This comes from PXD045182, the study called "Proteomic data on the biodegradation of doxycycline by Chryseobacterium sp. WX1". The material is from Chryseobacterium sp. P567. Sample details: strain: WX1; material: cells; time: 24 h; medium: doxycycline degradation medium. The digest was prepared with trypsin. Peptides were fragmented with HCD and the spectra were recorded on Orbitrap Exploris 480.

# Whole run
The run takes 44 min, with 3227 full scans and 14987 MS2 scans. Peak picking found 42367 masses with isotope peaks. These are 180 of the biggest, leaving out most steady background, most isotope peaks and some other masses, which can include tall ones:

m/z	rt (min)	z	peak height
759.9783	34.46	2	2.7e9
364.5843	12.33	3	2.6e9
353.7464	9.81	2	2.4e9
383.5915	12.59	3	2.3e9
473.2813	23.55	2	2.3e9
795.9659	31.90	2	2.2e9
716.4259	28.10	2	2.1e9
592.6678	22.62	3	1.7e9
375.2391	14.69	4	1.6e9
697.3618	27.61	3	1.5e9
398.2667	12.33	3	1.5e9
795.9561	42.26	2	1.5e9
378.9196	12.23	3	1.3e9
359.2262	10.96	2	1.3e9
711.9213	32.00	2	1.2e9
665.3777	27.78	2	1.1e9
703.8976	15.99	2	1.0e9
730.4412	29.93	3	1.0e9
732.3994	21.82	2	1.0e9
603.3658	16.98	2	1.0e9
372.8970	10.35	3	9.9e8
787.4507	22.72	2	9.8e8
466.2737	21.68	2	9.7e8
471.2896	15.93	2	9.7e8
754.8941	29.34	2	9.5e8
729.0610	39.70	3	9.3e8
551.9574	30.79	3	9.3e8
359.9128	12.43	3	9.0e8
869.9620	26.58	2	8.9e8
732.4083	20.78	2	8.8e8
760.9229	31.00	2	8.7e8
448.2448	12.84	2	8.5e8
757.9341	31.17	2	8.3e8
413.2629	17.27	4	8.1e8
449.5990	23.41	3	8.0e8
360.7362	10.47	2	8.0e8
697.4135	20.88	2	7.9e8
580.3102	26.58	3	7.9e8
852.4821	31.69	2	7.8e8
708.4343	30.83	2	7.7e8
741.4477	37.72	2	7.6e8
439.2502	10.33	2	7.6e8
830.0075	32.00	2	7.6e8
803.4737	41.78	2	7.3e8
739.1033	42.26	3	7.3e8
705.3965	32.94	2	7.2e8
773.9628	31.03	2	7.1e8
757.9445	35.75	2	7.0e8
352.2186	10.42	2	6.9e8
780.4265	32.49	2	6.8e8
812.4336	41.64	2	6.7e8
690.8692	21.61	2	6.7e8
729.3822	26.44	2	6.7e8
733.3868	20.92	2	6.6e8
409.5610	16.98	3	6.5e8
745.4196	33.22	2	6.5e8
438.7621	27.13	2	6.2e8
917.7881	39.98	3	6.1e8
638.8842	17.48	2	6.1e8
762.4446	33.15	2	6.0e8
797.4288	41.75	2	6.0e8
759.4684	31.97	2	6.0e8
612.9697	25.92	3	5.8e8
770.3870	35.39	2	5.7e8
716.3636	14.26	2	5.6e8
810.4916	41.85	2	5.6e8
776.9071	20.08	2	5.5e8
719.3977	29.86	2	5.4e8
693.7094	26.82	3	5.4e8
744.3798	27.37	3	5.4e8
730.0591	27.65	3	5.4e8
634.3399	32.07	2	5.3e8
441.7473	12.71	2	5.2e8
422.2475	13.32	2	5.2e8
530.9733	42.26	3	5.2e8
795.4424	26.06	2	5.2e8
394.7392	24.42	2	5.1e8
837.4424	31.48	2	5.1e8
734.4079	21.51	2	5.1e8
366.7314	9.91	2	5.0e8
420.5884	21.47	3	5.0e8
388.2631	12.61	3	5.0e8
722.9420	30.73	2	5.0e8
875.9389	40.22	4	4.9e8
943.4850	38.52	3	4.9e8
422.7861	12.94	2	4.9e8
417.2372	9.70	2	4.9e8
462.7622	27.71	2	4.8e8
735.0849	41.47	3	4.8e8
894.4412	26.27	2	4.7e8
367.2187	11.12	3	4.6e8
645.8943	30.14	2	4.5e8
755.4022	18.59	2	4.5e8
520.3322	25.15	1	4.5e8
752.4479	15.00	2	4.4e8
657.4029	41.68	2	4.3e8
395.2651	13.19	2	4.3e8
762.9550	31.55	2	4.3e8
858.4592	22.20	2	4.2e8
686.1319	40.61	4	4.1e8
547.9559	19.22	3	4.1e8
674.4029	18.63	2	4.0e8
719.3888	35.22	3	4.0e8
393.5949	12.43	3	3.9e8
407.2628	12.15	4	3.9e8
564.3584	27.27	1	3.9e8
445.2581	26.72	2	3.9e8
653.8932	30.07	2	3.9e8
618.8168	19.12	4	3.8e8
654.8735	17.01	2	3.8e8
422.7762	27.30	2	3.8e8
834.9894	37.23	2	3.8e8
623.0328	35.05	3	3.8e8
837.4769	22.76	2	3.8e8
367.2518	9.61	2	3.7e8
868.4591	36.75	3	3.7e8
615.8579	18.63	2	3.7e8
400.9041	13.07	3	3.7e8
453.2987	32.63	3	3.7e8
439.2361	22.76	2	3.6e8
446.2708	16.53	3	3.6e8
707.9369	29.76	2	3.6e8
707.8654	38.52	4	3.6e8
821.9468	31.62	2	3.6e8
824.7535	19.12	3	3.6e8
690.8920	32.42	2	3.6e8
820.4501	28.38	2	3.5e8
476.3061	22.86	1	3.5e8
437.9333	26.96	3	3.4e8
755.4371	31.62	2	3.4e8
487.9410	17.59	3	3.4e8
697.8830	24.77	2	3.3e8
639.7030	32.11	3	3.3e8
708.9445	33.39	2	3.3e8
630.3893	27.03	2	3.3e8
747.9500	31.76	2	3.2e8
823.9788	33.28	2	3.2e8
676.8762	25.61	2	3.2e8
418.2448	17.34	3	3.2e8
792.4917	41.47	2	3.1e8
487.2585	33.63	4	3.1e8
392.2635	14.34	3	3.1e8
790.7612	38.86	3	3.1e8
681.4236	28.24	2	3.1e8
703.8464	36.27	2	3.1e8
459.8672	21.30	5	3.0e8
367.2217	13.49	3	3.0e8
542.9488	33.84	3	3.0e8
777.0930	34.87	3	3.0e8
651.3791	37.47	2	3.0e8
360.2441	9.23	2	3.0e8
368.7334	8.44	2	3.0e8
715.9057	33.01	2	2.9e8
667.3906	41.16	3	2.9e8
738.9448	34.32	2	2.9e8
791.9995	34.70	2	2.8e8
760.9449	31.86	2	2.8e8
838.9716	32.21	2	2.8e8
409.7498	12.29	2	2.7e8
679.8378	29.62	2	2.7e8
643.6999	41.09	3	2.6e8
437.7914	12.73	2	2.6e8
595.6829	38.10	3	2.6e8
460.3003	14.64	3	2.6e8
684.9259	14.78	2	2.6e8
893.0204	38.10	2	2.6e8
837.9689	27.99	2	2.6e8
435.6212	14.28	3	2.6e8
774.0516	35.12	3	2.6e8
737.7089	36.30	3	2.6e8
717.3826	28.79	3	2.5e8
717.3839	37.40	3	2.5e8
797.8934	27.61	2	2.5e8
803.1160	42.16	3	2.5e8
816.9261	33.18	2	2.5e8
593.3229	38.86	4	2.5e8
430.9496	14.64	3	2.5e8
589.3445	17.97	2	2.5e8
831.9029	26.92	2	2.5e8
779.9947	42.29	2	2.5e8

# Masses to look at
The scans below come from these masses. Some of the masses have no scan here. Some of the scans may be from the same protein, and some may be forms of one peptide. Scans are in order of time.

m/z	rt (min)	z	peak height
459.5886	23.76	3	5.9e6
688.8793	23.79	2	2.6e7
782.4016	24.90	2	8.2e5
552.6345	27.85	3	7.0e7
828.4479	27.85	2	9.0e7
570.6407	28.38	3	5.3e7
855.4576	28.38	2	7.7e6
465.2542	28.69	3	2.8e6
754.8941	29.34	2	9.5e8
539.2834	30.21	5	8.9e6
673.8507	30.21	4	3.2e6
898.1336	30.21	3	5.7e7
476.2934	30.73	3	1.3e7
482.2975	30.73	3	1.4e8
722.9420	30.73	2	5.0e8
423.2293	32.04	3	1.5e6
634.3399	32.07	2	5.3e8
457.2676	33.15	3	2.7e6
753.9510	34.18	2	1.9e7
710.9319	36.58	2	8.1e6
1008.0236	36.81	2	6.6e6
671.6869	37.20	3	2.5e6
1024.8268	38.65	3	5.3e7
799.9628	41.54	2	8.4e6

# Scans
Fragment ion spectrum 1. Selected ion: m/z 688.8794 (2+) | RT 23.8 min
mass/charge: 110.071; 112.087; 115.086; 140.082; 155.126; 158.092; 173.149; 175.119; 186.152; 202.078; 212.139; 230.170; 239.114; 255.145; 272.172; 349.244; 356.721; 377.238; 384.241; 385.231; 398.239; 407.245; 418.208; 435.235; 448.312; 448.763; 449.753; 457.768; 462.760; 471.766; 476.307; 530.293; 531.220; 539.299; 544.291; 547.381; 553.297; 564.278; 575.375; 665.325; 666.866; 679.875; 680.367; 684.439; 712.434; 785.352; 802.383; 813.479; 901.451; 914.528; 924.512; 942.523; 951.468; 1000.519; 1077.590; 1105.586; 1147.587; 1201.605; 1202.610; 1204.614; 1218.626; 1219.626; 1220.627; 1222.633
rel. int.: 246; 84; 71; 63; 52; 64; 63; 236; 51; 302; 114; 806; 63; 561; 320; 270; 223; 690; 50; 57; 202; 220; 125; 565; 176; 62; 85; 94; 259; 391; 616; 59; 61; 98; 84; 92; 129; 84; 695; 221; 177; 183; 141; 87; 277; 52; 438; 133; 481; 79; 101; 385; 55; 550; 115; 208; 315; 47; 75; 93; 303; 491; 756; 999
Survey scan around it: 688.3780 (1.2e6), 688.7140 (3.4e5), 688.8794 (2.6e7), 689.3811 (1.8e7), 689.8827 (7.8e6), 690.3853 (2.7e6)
Best match: (tmt)-FVVHTEYPR (0.99)
Assignments: 175.119 y1, 272.172 y2, 435.235 y3, 564.278 y4, 665.325 y5, 802.383 y6, 901.451 y7, 1000.519 y8, 377.238 b1, 476.307 b2, 575.375 b3, 712.434 b4, 356.721 b4++, 813.479 b5, 407.245 b5++, 942.523 b6, 471.766 b6++, 1105.586 b7, 553.297 b7++, 158.092 y1-NH3, 255.145 y2-NH3, 418.208 y3-NH3, 785.352 y6-NH3, 398.239 b5-H2O++, 924.512 b6-H2O, 462.760 b6-H2O++, 544.291 b7-H2O++, 349.244 a1, 448.312 a2, 547.381 a3, 684.439 a4, 914.528 a6, 1077.590 a7, 679.875 precursor-H2O++, 680.367 precursor-NH3++, 239.114 int(HT), 531.220 int(HTEY), 110.071 immonium H, 112.087 immonium R-NH3, 230.170 whole tag

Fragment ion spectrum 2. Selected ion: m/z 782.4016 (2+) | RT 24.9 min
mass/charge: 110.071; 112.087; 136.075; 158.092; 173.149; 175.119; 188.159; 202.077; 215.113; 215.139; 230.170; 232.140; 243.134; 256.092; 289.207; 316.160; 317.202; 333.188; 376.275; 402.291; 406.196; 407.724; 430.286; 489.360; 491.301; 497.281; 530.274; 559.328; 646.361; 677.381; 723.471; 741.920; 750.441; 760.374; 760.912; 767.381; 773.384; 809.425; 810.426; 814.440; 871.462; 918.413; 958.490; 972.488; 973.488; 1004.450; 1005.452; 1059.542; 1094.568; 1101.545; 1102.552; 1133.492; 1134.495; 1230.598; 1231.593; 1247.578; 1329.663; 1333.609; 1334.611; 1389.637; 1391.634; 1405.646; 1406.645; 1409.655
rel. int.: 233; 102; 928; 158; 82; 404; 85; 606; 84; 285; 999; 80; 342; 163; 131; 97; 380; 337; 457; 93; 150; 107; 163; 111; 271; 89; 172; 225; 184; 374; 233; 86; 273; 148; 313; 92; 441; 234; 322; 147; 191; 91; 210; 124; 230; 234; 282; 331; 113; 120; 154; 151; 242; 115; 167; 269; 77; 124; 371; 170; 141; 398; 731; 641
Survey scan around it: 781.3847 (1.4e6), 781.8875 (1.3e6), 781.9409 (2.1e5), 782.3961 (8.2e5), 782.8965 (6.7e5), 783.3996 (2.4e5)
Best match: ELYVTSGHWDK(tmt) (0.99)
Assignments: 376.275 y1, 491.301 y2, 677.381 y3, 814.440 y4, 871.462 y5, 958.490 y6, 1059.542 y7, 530.274 y7++, 243.134 b2, 406.196 b3, 215.139 a2, 110.071 immonium H, 136.075 immonium Y, 230.170 whole tag

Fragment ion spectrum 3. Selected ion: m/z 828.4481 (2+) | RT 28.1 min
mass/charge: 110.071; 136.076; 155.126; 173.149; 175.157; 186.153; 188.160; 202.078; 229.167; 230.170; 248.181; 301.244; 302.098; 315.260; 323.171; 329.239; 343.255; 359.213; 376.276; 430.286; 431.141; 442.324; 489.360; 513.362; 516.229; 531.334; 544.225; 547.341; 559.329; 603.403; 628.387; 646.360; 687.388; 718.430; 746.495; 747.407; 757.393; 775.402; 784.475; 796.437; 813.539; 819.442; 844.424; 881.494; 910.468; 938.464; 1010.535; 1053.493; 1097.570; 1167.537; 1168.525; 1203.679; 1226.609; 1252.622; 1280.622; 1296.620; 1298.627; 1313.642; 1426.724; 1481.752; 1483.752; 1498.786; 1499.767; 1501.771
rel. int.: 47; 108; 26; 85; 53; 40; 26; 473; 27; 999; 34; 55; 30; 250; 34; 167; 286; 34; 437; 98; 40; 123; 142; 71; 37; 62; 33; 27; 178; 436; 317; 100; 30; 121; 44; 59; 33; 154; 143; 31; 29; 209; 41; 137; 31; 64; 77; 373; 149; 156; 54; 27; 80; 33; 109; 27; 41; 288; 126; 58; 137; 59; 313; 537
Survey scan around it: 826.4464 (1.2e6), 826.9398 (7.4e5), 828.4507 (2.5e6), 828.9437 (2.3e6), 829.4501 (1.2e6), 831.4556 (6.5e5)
Best match: (tmt)-ISESEYDNLK(tmt) (0.99)
Assignments: 376.276 y1, 489.360 y2, 603.403 y3, 718.430 y4, 881.494 y5, 1010.535 y6, 1097.570 y7, 1226.609 y8, 1313.642 y9, 343.255 b1, 430.286 b2, 559.329 b3, 646.360 b4, 775.402 b5, 938.464 b6, 1053.493 b7, 1167.537 b8, 1280.622 b9, 1296.620 y9-NH3, 757.393 b5-H2O, 315.260 a1, 531.334 a3, 747.407 a5, 910.468 a6, 1252.622 a9, 819.442 precursor-H2O++, 136.076 immonium Y, 230.170 whole tag

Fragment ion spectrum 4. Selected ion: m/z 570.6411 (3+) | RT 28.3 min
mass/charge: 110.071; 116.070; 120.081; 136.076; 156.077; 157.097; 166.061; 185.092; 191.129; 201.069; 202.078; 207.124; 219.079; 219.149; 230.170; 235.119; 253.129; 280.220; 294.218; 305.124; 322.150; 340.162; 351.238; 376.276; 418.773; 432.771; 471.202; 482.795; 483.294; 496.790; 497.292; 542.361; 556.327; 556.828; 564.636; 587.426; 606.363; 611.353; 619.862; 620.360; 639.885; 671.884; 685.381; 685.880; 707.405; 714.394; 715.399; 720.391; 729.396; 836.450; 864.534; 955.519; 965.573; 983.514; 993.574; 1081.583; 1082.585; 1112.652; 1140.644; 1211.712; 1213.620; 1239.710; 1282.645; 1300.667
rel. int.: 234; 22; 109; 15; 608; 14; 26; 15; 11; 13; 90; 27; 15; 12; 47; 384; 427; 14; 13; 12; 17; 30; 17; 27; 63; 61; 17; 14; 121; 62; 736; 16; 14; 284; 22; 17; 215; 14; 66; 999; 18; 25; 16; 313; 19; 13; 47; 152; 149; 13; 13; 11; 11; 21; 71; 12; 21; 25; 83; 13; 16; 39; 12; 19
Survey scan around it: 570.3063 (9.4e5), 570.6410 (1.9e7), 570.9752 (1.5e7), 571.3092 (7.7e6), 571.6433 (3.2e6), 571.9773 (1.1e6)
Best match: (tmt)-K(tmt)GGYEFVMSPH (0.99)
Assignments: 156.077 y1, 253.129 y2, 340.162 y3, 471.202 y4, 587.426 b1, 294.218 b1++, 351.238 b3++, 864.534 b4, 432.771 b4++, 993.574 b5, 497.292 b5++, 1140.644 b6, 1239.710 b7, 620.360 b7++, 685.880 b8++, 729.396 b9++, 235.119 y2-H2O, 322.150 y3-H2O, 611.353 b7-H2O++, 720.391 b9-H2O++, 1112.652 a6, 1211.712 a7, 564.636 precursor-H2O+++, 157.097 int(SP-CO), 185.092 int(SP), 201.069 int(MS-H2O), 219.079 int(MS), 110.071 immonium H, 120.081 immonium F, 136.076 immonium Y, 230.170 whole tag

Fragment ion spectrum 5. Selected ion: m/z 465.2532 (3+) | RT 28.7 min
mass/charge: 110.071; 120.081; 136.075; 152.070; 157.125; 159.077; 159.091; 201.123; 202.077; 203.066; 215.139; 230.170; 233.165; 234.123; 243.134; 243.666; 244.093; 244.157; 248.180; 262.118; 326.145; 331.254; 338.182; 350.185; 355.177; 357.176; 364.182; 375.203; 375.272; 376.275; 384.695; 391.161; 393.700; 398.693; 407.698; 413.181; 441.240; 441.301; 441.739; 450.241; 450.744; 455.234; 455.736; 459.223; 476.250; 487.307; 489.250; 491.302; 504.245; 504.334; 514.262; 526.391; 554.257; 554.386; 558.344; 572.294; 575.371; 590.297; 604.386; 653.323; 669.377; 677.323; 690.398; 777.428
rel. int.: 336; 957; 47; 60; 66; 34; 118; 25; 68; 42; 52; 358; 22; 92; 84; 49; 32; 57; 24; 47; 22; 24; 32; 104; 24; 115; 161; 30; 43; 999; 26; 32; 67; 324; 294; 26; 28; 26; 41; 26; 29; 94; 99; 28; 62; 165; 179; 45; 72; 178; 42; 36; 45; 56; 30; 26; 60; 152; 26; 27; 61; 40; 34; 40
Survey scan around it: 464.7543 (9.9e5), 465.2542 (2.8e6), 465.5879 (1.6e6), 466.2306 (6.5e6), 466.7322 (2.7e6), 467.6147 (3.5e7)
Best match: LENFLSDAQK(tmt) (0.99)
Assignments: 376.275 y1, 504.334 y2, 575.371 y3, 690.398 y4, 777.428 y5, 243.134 b2, 357.176 b3, 504.245 b4, 487.307 y2-NH3, 244.157 y2-NH3++, 558.344 y3-NH3, 215.139 a2, 476.250 a4, 201.123 int(LS), 203.066 int(SD), 234.123 int(NF-CO), 244.093 int(EN), 262.118 int(NF), 375.203 int(NFL), 391.161 int(ENF), 120.081 immonium F, 230.170 whole tag

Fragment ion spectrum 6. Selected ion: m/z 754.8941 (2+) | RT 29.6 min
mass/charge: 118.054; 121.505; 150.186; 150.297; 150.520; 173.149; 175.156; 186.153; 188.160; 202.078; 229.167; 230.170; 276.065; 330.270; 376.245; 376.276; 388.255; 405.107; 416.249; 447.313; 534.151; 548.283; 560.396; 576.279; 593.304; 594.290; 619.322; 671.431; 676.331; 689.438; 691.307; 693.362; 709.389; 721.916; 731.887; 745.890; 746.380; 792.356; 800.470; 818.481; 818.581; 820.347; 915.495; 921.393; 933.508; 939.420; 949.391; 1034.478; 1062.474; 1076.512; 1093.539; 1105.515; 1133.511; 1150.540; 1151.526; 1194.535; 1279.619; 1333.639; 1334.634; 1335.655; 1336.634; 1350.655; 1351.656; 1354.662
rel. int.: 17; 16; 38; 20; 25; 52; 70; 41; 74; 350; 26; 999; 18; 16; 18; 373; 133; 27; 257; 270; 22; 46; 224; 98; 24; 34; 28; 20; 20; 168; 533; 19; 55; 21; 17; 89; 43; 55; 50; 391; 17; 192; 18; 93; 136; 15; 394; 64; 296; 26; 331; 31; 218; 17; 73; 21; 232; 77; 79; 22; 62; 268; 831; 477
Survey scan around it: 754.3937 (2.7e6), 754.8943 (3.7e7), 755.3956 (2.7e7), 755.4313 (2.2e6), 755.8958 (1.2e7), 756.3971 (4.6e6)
Best match: (tmt)-WC(cam)DEELAK(tmt) (0.99)
Assignments: 376.276 y1, 447.313 y2, 560.396 y3, 689.438 y4, 818.481 y5, 933.508 y6, 1093.539 y7, 416.249 b1, 576.279 b2, 691.307 b3, 820.347 b4, 949.391 b5, 1062.474 b6, 1133.511 b7, 671.431 y4-H2O, 800.470 y5-H2O, 915.495 y6-H2O, 1076.512 y7-NH3, 388.255 a1, 548.283 a2, 792.356 a4, 921.393 a5, 1034.478 a6, 1105.515 a7, 745.890 precursor-H2O++, 746.380 precursor-NH3++, 276.065 int(C(cam)D), 405.107 int(C(cam)DE), 534.151 int(C(cam)DEE), 230.170 whole tag

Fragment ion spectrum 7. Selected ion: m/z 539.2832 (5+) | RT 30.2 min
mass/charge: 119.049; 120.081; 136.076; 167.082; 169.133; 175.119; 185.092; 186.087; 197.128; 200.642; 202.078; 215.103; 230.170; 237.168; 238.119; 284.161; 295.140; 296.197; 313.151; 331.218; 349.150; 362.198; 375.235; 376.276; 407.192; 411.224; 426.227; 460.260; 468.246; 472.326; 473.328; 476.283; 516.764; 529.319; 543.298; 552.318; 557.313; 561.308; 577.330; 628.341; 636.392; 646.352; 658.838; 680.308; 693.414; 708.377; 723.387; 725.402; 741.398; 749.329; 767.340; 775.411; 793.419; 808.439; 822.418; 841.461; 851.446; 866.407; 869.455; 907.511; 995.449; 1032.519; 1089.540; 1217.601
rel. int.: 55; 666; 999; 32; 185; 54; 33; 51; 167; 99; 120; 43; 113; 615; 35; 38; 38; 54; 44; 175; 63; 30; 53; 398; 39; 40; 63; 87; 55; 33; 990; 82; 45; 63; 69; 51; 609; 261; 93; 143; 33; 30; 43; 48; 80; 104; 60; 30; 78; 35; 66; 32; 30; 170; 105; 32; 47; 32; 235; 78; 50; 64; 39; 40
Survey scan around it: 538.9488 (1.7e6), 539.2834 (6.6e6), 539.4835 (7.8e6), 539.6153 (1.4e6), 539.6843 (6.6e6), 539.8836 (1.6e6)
Best match: (tmt)-TPEPSQYGQVDASPVVN(deam)GYPK(tmt) (0.99)
Assignments: 376.276 y1, 473.328 y2, 237.168 y2++, 636.392 y3, 693.414 y4, 808.439 y5, 907.511 y6, 552.318 y8++, 331.218 b1, 557.313 b3, 741.398 b5, 869.455 b6, 1032.519 b7, 1089.540 b8, 1217.601 b9, 793.419 y13-H2O++, 723.387 b5-H2O, 851.446 b6-H2O, 529.319 a3, 841.461 a6, 167.082 int(PS-H2O), 169.133 int(PV-CO), 185.092 int(PS), 186.087 int(GQ), 197.128 int(PV), 215.103 int(VD), 284.161 int(SPV), 295.140 int(PSQ-H2O), 296.197 int(PVV), 313.151 int(PSQ), 349.150 int(QYG), 411.224 int(PVVN(deam)), 468.246 int(PVVN(deam)G), 136.076 immonium Y, 230.170 whole tag

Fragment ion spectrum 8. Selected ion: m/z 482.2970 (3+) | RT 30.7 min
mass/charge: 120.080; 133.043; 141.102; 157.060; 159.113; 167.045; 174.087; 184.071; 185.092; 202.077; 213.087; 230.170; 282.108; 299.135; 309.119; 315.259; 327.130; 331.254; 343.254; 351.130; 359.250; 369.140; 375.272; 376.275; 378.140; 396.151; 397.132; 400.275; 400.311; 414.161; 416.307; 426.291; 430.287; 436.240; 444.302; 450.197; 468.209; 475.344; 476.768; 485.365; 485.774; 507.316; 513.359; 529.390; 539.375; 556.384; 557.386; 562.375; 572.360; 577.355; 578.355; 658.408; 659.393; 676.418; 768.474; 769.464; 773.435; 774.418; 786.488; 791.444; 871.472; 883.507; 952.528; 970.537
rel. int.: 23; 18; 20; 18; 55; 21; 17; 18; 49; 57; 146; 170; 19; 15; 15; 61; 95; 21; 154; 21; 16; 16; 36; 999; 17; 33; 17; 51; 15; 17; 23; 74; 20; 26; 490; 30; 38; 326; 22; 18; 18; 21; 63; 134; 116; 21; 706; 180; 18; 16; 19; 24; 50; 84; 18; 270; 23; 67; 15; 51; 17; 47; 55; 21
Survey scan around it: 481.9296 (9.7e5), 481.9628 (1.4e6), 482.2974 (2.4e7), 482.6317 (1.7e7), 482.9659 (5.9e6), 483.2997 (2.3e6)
Best match: (tmt)-ITLPDNSVK(tmt) (0.99)
Assignments: 376.275 y1, 475.344 y2, 562.375 y3, 676.418 y4, 791.444 y5, 343.254 b1, 444.302 b2, 557.386 b3, 769.464 b5, 883.507 b6, 970.537 b7, 359.250 y1-NH3, 658.408 y4-H2O, 659.393 y4-NH3, 773.435 y5-H2O, 774.418 y5-NH3, 871.472 y6-NH3, 436.240 y6-NH3++, 426.291 b2-H2O, 539.375 b3-H2O, 952.528 b7-H2O, 315.259 a1, 416.307 a2, 529.390 a3, 185.092 int(PD-CO), 213.087 int(PD), 327.130 int(PDN), 414.161 int(PDNS), 230.170 whole tag

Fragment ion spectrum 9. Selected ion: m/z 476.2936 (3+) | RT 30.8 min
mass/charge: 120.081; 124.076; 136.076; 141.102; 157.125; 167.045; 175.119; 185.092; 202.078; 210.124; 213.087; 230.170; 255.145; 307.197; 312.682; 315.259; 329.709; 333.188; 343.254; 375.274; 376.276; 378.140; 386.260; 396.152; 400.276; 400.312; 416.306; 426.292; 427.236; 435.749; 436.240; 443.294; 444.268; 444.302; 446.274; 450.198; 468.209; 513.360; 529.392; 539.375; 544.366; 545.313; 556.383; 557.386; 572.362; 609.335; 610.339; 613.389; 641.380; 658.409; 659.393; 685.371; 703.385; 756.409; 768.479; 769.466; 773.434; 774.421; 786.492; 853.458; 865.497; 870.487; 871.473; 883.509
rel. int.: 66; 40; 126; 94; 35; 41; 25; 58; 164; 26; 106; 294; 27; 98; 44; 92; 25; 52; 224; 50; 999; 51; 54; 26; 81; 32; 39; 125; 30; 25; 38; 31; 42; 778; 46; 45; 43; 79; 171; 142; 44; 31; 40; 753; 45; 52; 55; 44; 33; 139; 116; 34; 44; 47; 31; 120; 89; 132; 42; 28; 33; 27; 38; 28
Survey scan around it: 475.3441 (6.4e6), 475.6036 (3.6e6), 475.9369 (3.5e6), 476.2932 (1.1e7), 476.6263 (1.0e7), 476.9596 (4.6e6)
Against scan 8, this peptide measures about 18.01 Da lighter. Shared peaks include that scan's b1, b2, b3, b5, b6 and y1. Shifted by that mass: that scan's y3 to 544.366, y4 to 658.409, y5 to 773.434.
Best match: (tmt)-ITLPDNS(-h2o)VK(tmt) (0.85)
Assignments: 376.276 y1, 544.366 y3, 658.409 y4, 329.709 y4++, 773.434 y5, 870.487 y6, 435.749 y6++, 343.254 b1, 444.302 b2, 557.386 b3, 769.466 b5, 883.509 b6, 641.380 y4-NH3, 756.409 y5-NH3, 853.458 y6-NH3, 427.236 y6-NH3++, 426.292 b2-H2O, 539.375 b3-H2O, 865.497 b6-H2O, 315.259 a1, 416.306 a2, 529.392 a3, 185.092 int(PD-CO), 213.087 int(PD), 396.152 int(PDNS(-h2o)), 230.170 whole tag

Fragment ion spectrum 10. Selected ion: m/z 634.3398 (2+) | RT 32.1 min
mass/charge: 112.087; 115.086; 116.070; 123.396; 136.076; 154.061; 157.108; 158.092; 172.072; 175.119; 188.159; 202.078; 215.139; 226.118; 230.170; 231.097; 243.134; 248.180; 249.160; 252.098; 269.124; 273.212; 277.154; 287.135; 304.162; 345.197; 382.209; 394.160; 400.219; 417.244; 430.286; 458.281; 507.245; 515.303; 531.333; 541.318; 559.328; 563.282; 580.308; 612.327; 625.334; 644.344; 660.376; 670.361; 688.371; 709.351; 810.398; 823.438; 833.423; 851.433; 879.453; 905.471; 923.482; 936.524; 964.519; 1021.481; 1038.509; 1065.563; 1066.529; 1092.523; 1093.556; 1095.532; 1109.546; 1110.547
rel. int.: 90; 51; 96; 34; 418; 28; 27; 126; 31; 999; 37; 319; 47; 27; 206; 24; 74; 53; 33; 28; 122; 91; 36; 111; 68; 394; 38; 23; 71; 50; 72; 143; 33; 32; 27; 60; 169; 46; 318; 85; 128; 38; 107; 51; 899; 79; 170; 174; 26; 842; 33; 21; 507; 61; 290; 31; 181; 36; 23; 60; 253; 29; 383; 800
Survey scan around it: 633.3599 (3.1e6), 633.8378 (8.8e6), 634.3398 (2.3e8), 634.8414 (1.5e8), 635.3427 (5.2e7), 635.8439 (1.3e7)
Best match: (tmt)-DLTEYLER (0.99)
Assignments: 175.119 y1, 304.162 y2, 417.244 y3, 580.308 y4, 709.351 y5, 810.398 y6, 923.482 y7, 345.197 b1, 458.281 b2, 559.328 b3, 688.371 b4, 851.433 b5, 964.519 b6, 1093.556 b7, 157.108 y1-H2O, 158.092 y1-NH3, 287.135 y2-NH3, 400.219 y3-NH3, 563.282 y4-NH3, 905.471 y7-H2O, 541.318 b3-H2O, 670.361 b4-H2O, 833.423 b5-H2O, 430.286 a2, 531.333 a3, 660.376 a4, 823.438 a5, 936.524 a6, 1065.563 a7, 625.334 precursor-H2O++, 215.139 int(LT), 231.097 int(TE), 243.134 int(LE), 249.160 int(YL-CO), 277.154 int(YL), 394.160 int(TEY), 507.245 int(LTEY), 112.087 immonium R-NH3, 136.076 immonium Y, 230.170 whole tag

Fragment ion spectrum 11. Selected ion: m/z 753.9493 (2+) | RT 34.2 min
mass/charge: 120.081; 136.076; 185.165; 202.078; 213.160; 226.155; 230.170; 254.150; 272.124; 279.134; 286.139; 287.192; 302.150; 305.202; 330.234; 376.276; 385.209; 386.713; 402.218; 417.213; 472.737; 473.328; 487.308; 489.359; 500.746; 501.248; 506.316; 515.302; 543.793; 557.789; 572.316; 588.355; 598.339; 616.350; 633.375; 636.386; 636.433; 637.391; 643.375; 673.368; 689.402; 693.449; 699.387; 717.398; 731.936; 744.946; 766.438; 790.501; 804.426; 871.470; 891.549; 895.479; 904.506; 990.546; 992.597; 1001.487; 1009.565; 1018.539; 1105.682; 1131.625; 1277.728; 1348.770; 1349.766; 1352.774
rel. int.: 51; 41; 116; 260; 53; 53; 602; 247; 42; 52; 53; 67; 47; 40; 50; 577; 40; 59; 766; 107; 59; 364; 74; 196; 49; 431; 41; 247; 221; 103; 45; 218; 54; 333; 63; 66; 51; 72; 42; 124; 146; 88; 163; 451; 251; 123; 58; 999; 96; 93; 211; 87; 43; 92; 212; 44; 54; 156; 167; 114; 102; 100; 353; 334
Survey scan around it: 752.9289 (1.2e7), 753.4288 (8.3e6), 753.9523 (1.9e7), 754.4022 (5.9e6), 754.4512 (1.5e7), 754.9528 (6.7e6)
Best match: (tmt)-GDITTPGFLK(tmt) (0.99)
Assignments: 376.276 y1, 489.359 y2, 636.433 y3, 693.449 y4, 790.501 y5, 891.549 y6, 992.597 y7, 1105.682 y8, 287.192 b1, 402.218 b2, 515.302 b3, 616.350 b4, 717.398 b5, 871.470 b7, 1018.539 b8, 1131.625 b9, 598.339 b4-H2O, 699.387 b5-H2O, 487.308 a3, 588.355 a4, 689.402 a5, 990.546 a8, 744.946 precursor-H2O++, 302.150 int(PGF), 120.081 immonium F, 230.170 whole tag

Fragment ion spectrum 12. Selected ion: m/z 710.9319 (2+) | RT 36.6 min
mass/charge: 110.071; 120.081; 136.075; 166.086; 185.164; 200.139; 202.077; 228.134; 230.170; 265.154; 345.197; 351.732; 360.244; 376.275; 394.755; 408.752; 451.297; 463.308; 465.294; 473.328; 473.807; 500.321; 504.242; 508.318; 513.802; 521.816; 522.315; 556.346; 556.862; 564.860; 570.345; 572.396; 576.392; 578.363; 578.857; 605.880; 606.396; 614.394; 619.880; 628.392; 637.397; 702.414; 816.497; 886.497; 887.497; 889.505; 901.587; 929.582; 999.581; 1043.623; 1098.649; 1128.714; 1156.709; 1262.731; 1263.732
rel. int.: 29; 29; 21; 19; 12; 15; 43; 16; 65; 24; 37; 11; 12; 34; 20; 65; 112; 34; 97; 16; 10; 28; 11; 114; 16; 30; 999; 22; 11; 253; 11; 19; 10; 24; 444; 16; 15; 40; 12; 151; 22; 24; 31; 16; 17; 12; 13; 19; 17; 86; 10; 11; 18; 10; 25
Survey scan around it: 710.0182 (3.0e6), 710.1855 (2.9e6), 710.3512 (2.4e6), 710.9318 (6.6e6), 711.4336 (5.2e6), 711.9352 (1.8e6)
Best match: (tmt)-DK(tmt)NINIVF (0.99)
Assignments: 166.086 y1, 265.154 y2, 345.197 b1, 816.497 b3, 929.582 b4, 465.294 b4++, 1043.623 b5, 522.315 b5++, 1156.709 b6, 578.857 b6++, 628.392 b7++, 513.802 b5-NH3++, 570.345 b6-NH3++, 619.880 b7-NH3++, 901.587 a4, 1128.714 a6, 702.414 precursor-NH3++, 200.139 int(NI-CO), 228.134 int(NI), 120.081 immonium F, 230.170 whole tag

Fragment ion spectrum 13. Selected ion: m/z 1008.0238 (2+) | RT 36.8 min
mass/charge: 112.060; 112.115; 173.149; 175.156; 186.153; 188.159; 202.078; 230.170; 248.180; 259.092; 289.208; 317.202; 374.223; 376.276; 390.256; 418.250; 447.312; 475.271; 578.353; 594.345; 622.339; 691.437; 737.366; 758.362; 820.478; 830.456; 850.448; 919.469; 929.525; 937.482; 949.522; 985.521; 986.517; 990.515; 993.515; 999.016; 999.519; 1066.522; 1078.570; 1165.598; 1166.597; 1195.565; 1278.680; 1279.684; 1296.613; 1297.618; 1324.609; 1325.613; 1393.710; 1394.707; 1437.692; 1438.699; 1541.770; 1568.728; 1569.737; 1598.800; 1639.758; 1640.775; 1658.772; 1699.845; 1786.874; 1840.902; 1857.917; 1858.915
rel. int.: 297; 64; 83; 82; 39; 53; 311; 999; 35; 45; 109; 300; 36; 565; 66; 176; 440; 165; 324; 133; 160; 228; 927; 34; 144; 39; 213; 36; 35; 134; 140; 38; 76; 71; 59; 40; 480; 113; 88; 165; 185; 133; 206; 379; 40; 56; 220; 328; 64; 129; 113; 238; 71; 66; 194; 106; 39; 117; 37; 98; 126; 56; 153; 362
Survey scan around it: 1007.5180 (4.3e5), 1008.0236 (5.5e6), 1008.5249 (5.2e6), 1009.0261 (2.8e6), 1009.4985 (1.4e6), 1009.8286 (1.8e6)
Best match: (tmt)-STGFDLSEEELMAK(tmt) (0.70); or (tmt)-STGFDLSEEEIMAK(tmt) (0.30)
Assignments for the leading candidate: 376.276 y1, 447.312 y2, 578.353 y3, 691.437 y4, 820.478 y5, 949.522 y6, 1078.570 y7, 1165.598 y8, 1278.680 y9, 1393.710 y10, 317.202 b1, 418.250 b2, 475.271 b3, 622.339 b4, 737.366 b5, 850.448 b6, 937.482 b7, 1066.522 b8, 1195.565 b9, 1324.609 b10, 1437.692 b11, 1568.728 b12, 1639.758 b13, 919.469 b7-H2O, 289.208 a1, 390.256 a2, 594.345 a4, 1296.613 a10, 999.016 precursor-H2O++, 999.519 precursor-NH3++, 259.092 int(EE), 230.170 whole tag, 1166.597 y8 iso1, 1297.618 a10 iso1, 1325.613 b10 iso1

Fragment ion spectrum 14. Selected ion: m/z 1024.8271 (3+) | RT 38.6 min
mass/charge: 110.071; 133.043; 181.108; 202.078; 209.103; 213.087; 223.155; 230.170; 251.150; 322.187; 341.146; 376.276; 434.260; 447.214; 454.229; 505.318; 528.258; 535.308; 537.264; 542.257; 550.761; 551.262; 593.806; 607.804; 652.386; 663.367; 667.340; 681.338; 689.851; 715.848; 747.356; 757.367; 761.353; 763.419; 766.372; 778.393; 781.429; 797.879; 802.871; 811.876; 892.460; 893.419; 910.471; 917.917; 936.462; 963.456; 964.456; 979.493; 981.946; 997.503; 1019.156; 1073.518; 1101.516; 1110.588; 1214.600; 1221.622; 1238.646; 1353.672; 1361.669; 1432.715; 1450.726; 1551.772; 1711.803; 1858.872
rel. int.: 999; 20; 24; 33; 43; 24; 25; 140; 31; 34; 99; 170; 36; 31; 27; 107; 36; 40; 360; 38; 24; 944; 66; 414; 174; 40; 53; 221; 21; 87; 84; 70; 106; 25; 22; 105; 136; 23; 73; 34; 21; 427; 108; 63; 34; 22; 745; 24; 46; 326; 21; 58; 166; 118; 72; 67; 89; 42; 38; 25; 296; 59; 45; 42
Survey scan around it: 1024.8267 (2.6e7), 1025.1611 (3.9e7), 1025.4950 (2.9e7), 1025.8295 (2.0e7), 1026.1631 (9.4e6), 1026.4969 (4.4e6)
Best match: (tmt)-GFTQDDAHLFC(cam)TPDQLSEEFEK(tmt) (0.99)
Assignments: 376.276 y1, 505.318 y2, 652.386 y3, 781.429 y4, 910.471 y5, 997.503 y6, 1110.588 y7, 1238.646 y8, 1353.672 y9, 1450.726 y10, 1551.772 y11, 1711.803 y12, 1858.872 y13, 434.260 b2, 535.308 b3, 663.367 b4, 778.393 b5, 893.419 b6, 964.456 b7, 1101.516 b8, 551.262 b8++, 1214.600 b9, 607.804 b9++, 1361.669 b10, 681.338 b10++, 761.353 b11++, 811.876 b12++, 917.917 b14++, 981.946 b15++, 763.419 y4-H2O, 892.460 y5-H2O, 979.493 y6-H2O, 1221.622 y8-NH3, 1432.715 y10-H2O, 542.257 b8-H2O++, 802.871 b12-H2O++, 936.462 a7, 1073.518 a8, 1019.156 precursor-NH3+++, 181.108 int(AH-CO), 209.103 int(AH), 213.087 int(PD), 223.155 int(HL-CO), 251.150 int(HL), 322.187 int(AHL), 341.146 int(PDQ), 454.229 int(PDQL), 110.071 immonium H, 133.043 immonium C(cam), 230.170 whole tag

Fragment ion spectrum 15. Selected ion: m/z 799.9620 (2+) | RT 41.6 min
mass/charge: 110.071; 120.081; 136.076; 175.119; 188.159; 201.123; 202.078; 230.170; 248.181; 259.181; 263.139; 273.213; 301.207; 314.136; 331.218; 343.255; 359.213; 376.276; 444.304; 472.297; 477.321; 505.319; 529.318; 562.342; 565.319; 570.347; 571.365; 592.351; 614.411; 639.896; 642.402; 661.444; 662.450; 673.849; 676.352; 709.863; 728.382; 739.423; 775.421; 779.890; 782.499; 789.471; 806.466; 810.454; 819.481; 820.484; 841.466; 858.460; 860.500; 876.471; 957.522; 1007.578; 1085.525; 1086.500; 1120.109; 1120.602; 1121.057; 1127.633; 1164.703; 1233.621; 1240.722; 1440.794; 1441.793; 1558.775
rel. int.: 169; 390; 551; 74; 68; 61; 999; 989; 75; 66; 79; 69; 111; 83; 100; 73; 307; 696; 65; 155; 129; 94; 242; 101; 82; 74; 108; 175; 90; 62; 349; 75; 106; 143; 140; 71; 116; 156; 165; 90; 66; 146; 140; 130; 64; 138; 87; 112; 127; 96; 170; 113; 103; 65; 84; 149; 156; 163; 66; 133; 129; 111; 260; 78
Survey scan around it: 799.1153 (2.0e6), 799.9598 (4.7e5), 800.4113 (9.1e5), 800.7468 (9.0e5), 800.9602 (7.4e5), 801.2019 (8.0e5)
Best match: (tmt)-ELGIFAFSEK(tmt) (0.99)
Assignments: 376.276 y1, 505.319 y2, 592.351 y3, 739.423 y4, 810.454 y5, 957.522 y6, 1127.633 y8, 1240.722 y9, 359.213 b1, 472.297 b2, 529.318 b3, 642.402 b4, 789.471 b5, 860.500 b6, 1007.578 b7, 331.218 a1, 444.304 a2, 614.411 a4, 120.081 immonium F, 230.170 whole tag

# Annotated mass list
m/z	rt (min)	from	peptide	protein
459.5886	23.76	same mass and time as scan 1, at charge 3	(tmt)-FVVHTEYPR	Uncharacterized protein (A0A0N0IXZ2)
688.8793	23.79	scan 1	(tmt)-FVVHTEYPR	Uncharacterized protein (A0A0N0IXZ2)
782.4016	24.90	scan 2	ELYVTSGHWDK(tmt)	thrS
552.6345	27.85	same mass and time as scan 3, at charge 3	(tmt)-ISESEYDNLK(tmt)	VWA domain-containing protein (A0A411DND8)
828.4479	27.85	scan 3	(tmt)-ISESEYDNLK(tmt)	VWA domain-containing protein (A0A411DND8)
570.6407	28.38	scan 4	(tmt)-K(tmt)GGYEFVMSPH	thrS
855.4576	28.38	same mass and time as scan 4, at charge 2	(tmt)-K(tmt)GGYEFVMSPH	thrS
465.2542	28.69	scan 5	LENFLSDAQK(tmt)	thrS
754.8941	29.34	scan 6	(tmt)-WC(cam)DEELAK(tmt)	Uncharacterized protein (A0A0N0IXZ2)
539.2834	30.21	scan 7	(tmt)-TPEPSQYGQVDASPVVN(deam)GYPK(tmt)	VWA domain-containing protein (A0A411DND8)
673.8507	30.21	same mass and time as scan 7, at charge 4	(tmt)-TPEPSQYGQVDASPVVN(deam)GYPK(tmt)	VWA domain-containing protein (A0A411DND8)
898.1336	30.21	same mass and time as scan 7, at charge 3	(tmt)-TPEPSQYGQVDASPVVN(deam)GYPK(tmt)	VWA domain-containing protein (A0A411DND8)
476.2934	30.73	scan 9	(tmt)-ITLPDNS(-h2o)VK(tmt)	thrS
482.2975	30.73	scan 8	(tmt)-ITLPDNSVK(tmt)	thrS
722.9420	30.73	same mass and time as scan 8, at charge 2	(tmt)-ITLPDNSVK(tmt)	thrS
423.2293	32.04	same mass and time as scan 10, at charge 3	(tmt)-DLTEYLER	thrS
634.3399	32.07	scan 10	(tmt)-DLTEYLER	thrS
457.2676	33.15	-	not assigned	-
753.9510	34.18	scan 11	(tmt)-GDITTPGFLK(tmt)	VWA domain-containing protein (A0A411DND8)
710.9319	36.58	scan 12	(tmt)-DK(tmt)NINIVF	VWA domain-containing protein (A0A411DND8)
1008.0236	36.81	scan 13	(tmt)-STGFDLSEEELMAK(tmt) (I or L uncertain)	VWA domain-containing protein (A0A411DND8)
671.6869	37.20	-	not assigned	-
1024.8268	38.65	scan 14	(tmt)-GFTQDDAHLFC(cam)TPDQLSEEFEK(tmt)	thrS
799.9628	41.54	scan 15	(tmt)-ELGIFAFSEK(tmt)	thrS

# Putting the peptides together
- Scans 1 and 6: 2 peptides of Uncharacterized protein (AOB46_01325, A0A0N0IXZ2, Chryseobacterium indologenes). These scans cover residues 19-27 and 65-72 of its 79 residues.
- Scans 2, 4, 5, 8, 9, 10, 14 and 15: 7 peptides of Threonine--tRNA ligase (thrS, A0A411DN11, Chryseobacterium indologenes). These scans cover residues 4-12, 225-232, 247-256, 275-295, 300-310 and 379-400 of its 639 residues.
- Scans 3, 7, 11, 12 and 13: 5 peptides of VWA domain-containing protein (EU348_11680, A0A411DND8, Chryseobacterium indologenes). These scans cover residues 30-50, 332-339, 553-562, 651-660 and 717-730 of its 801 residues.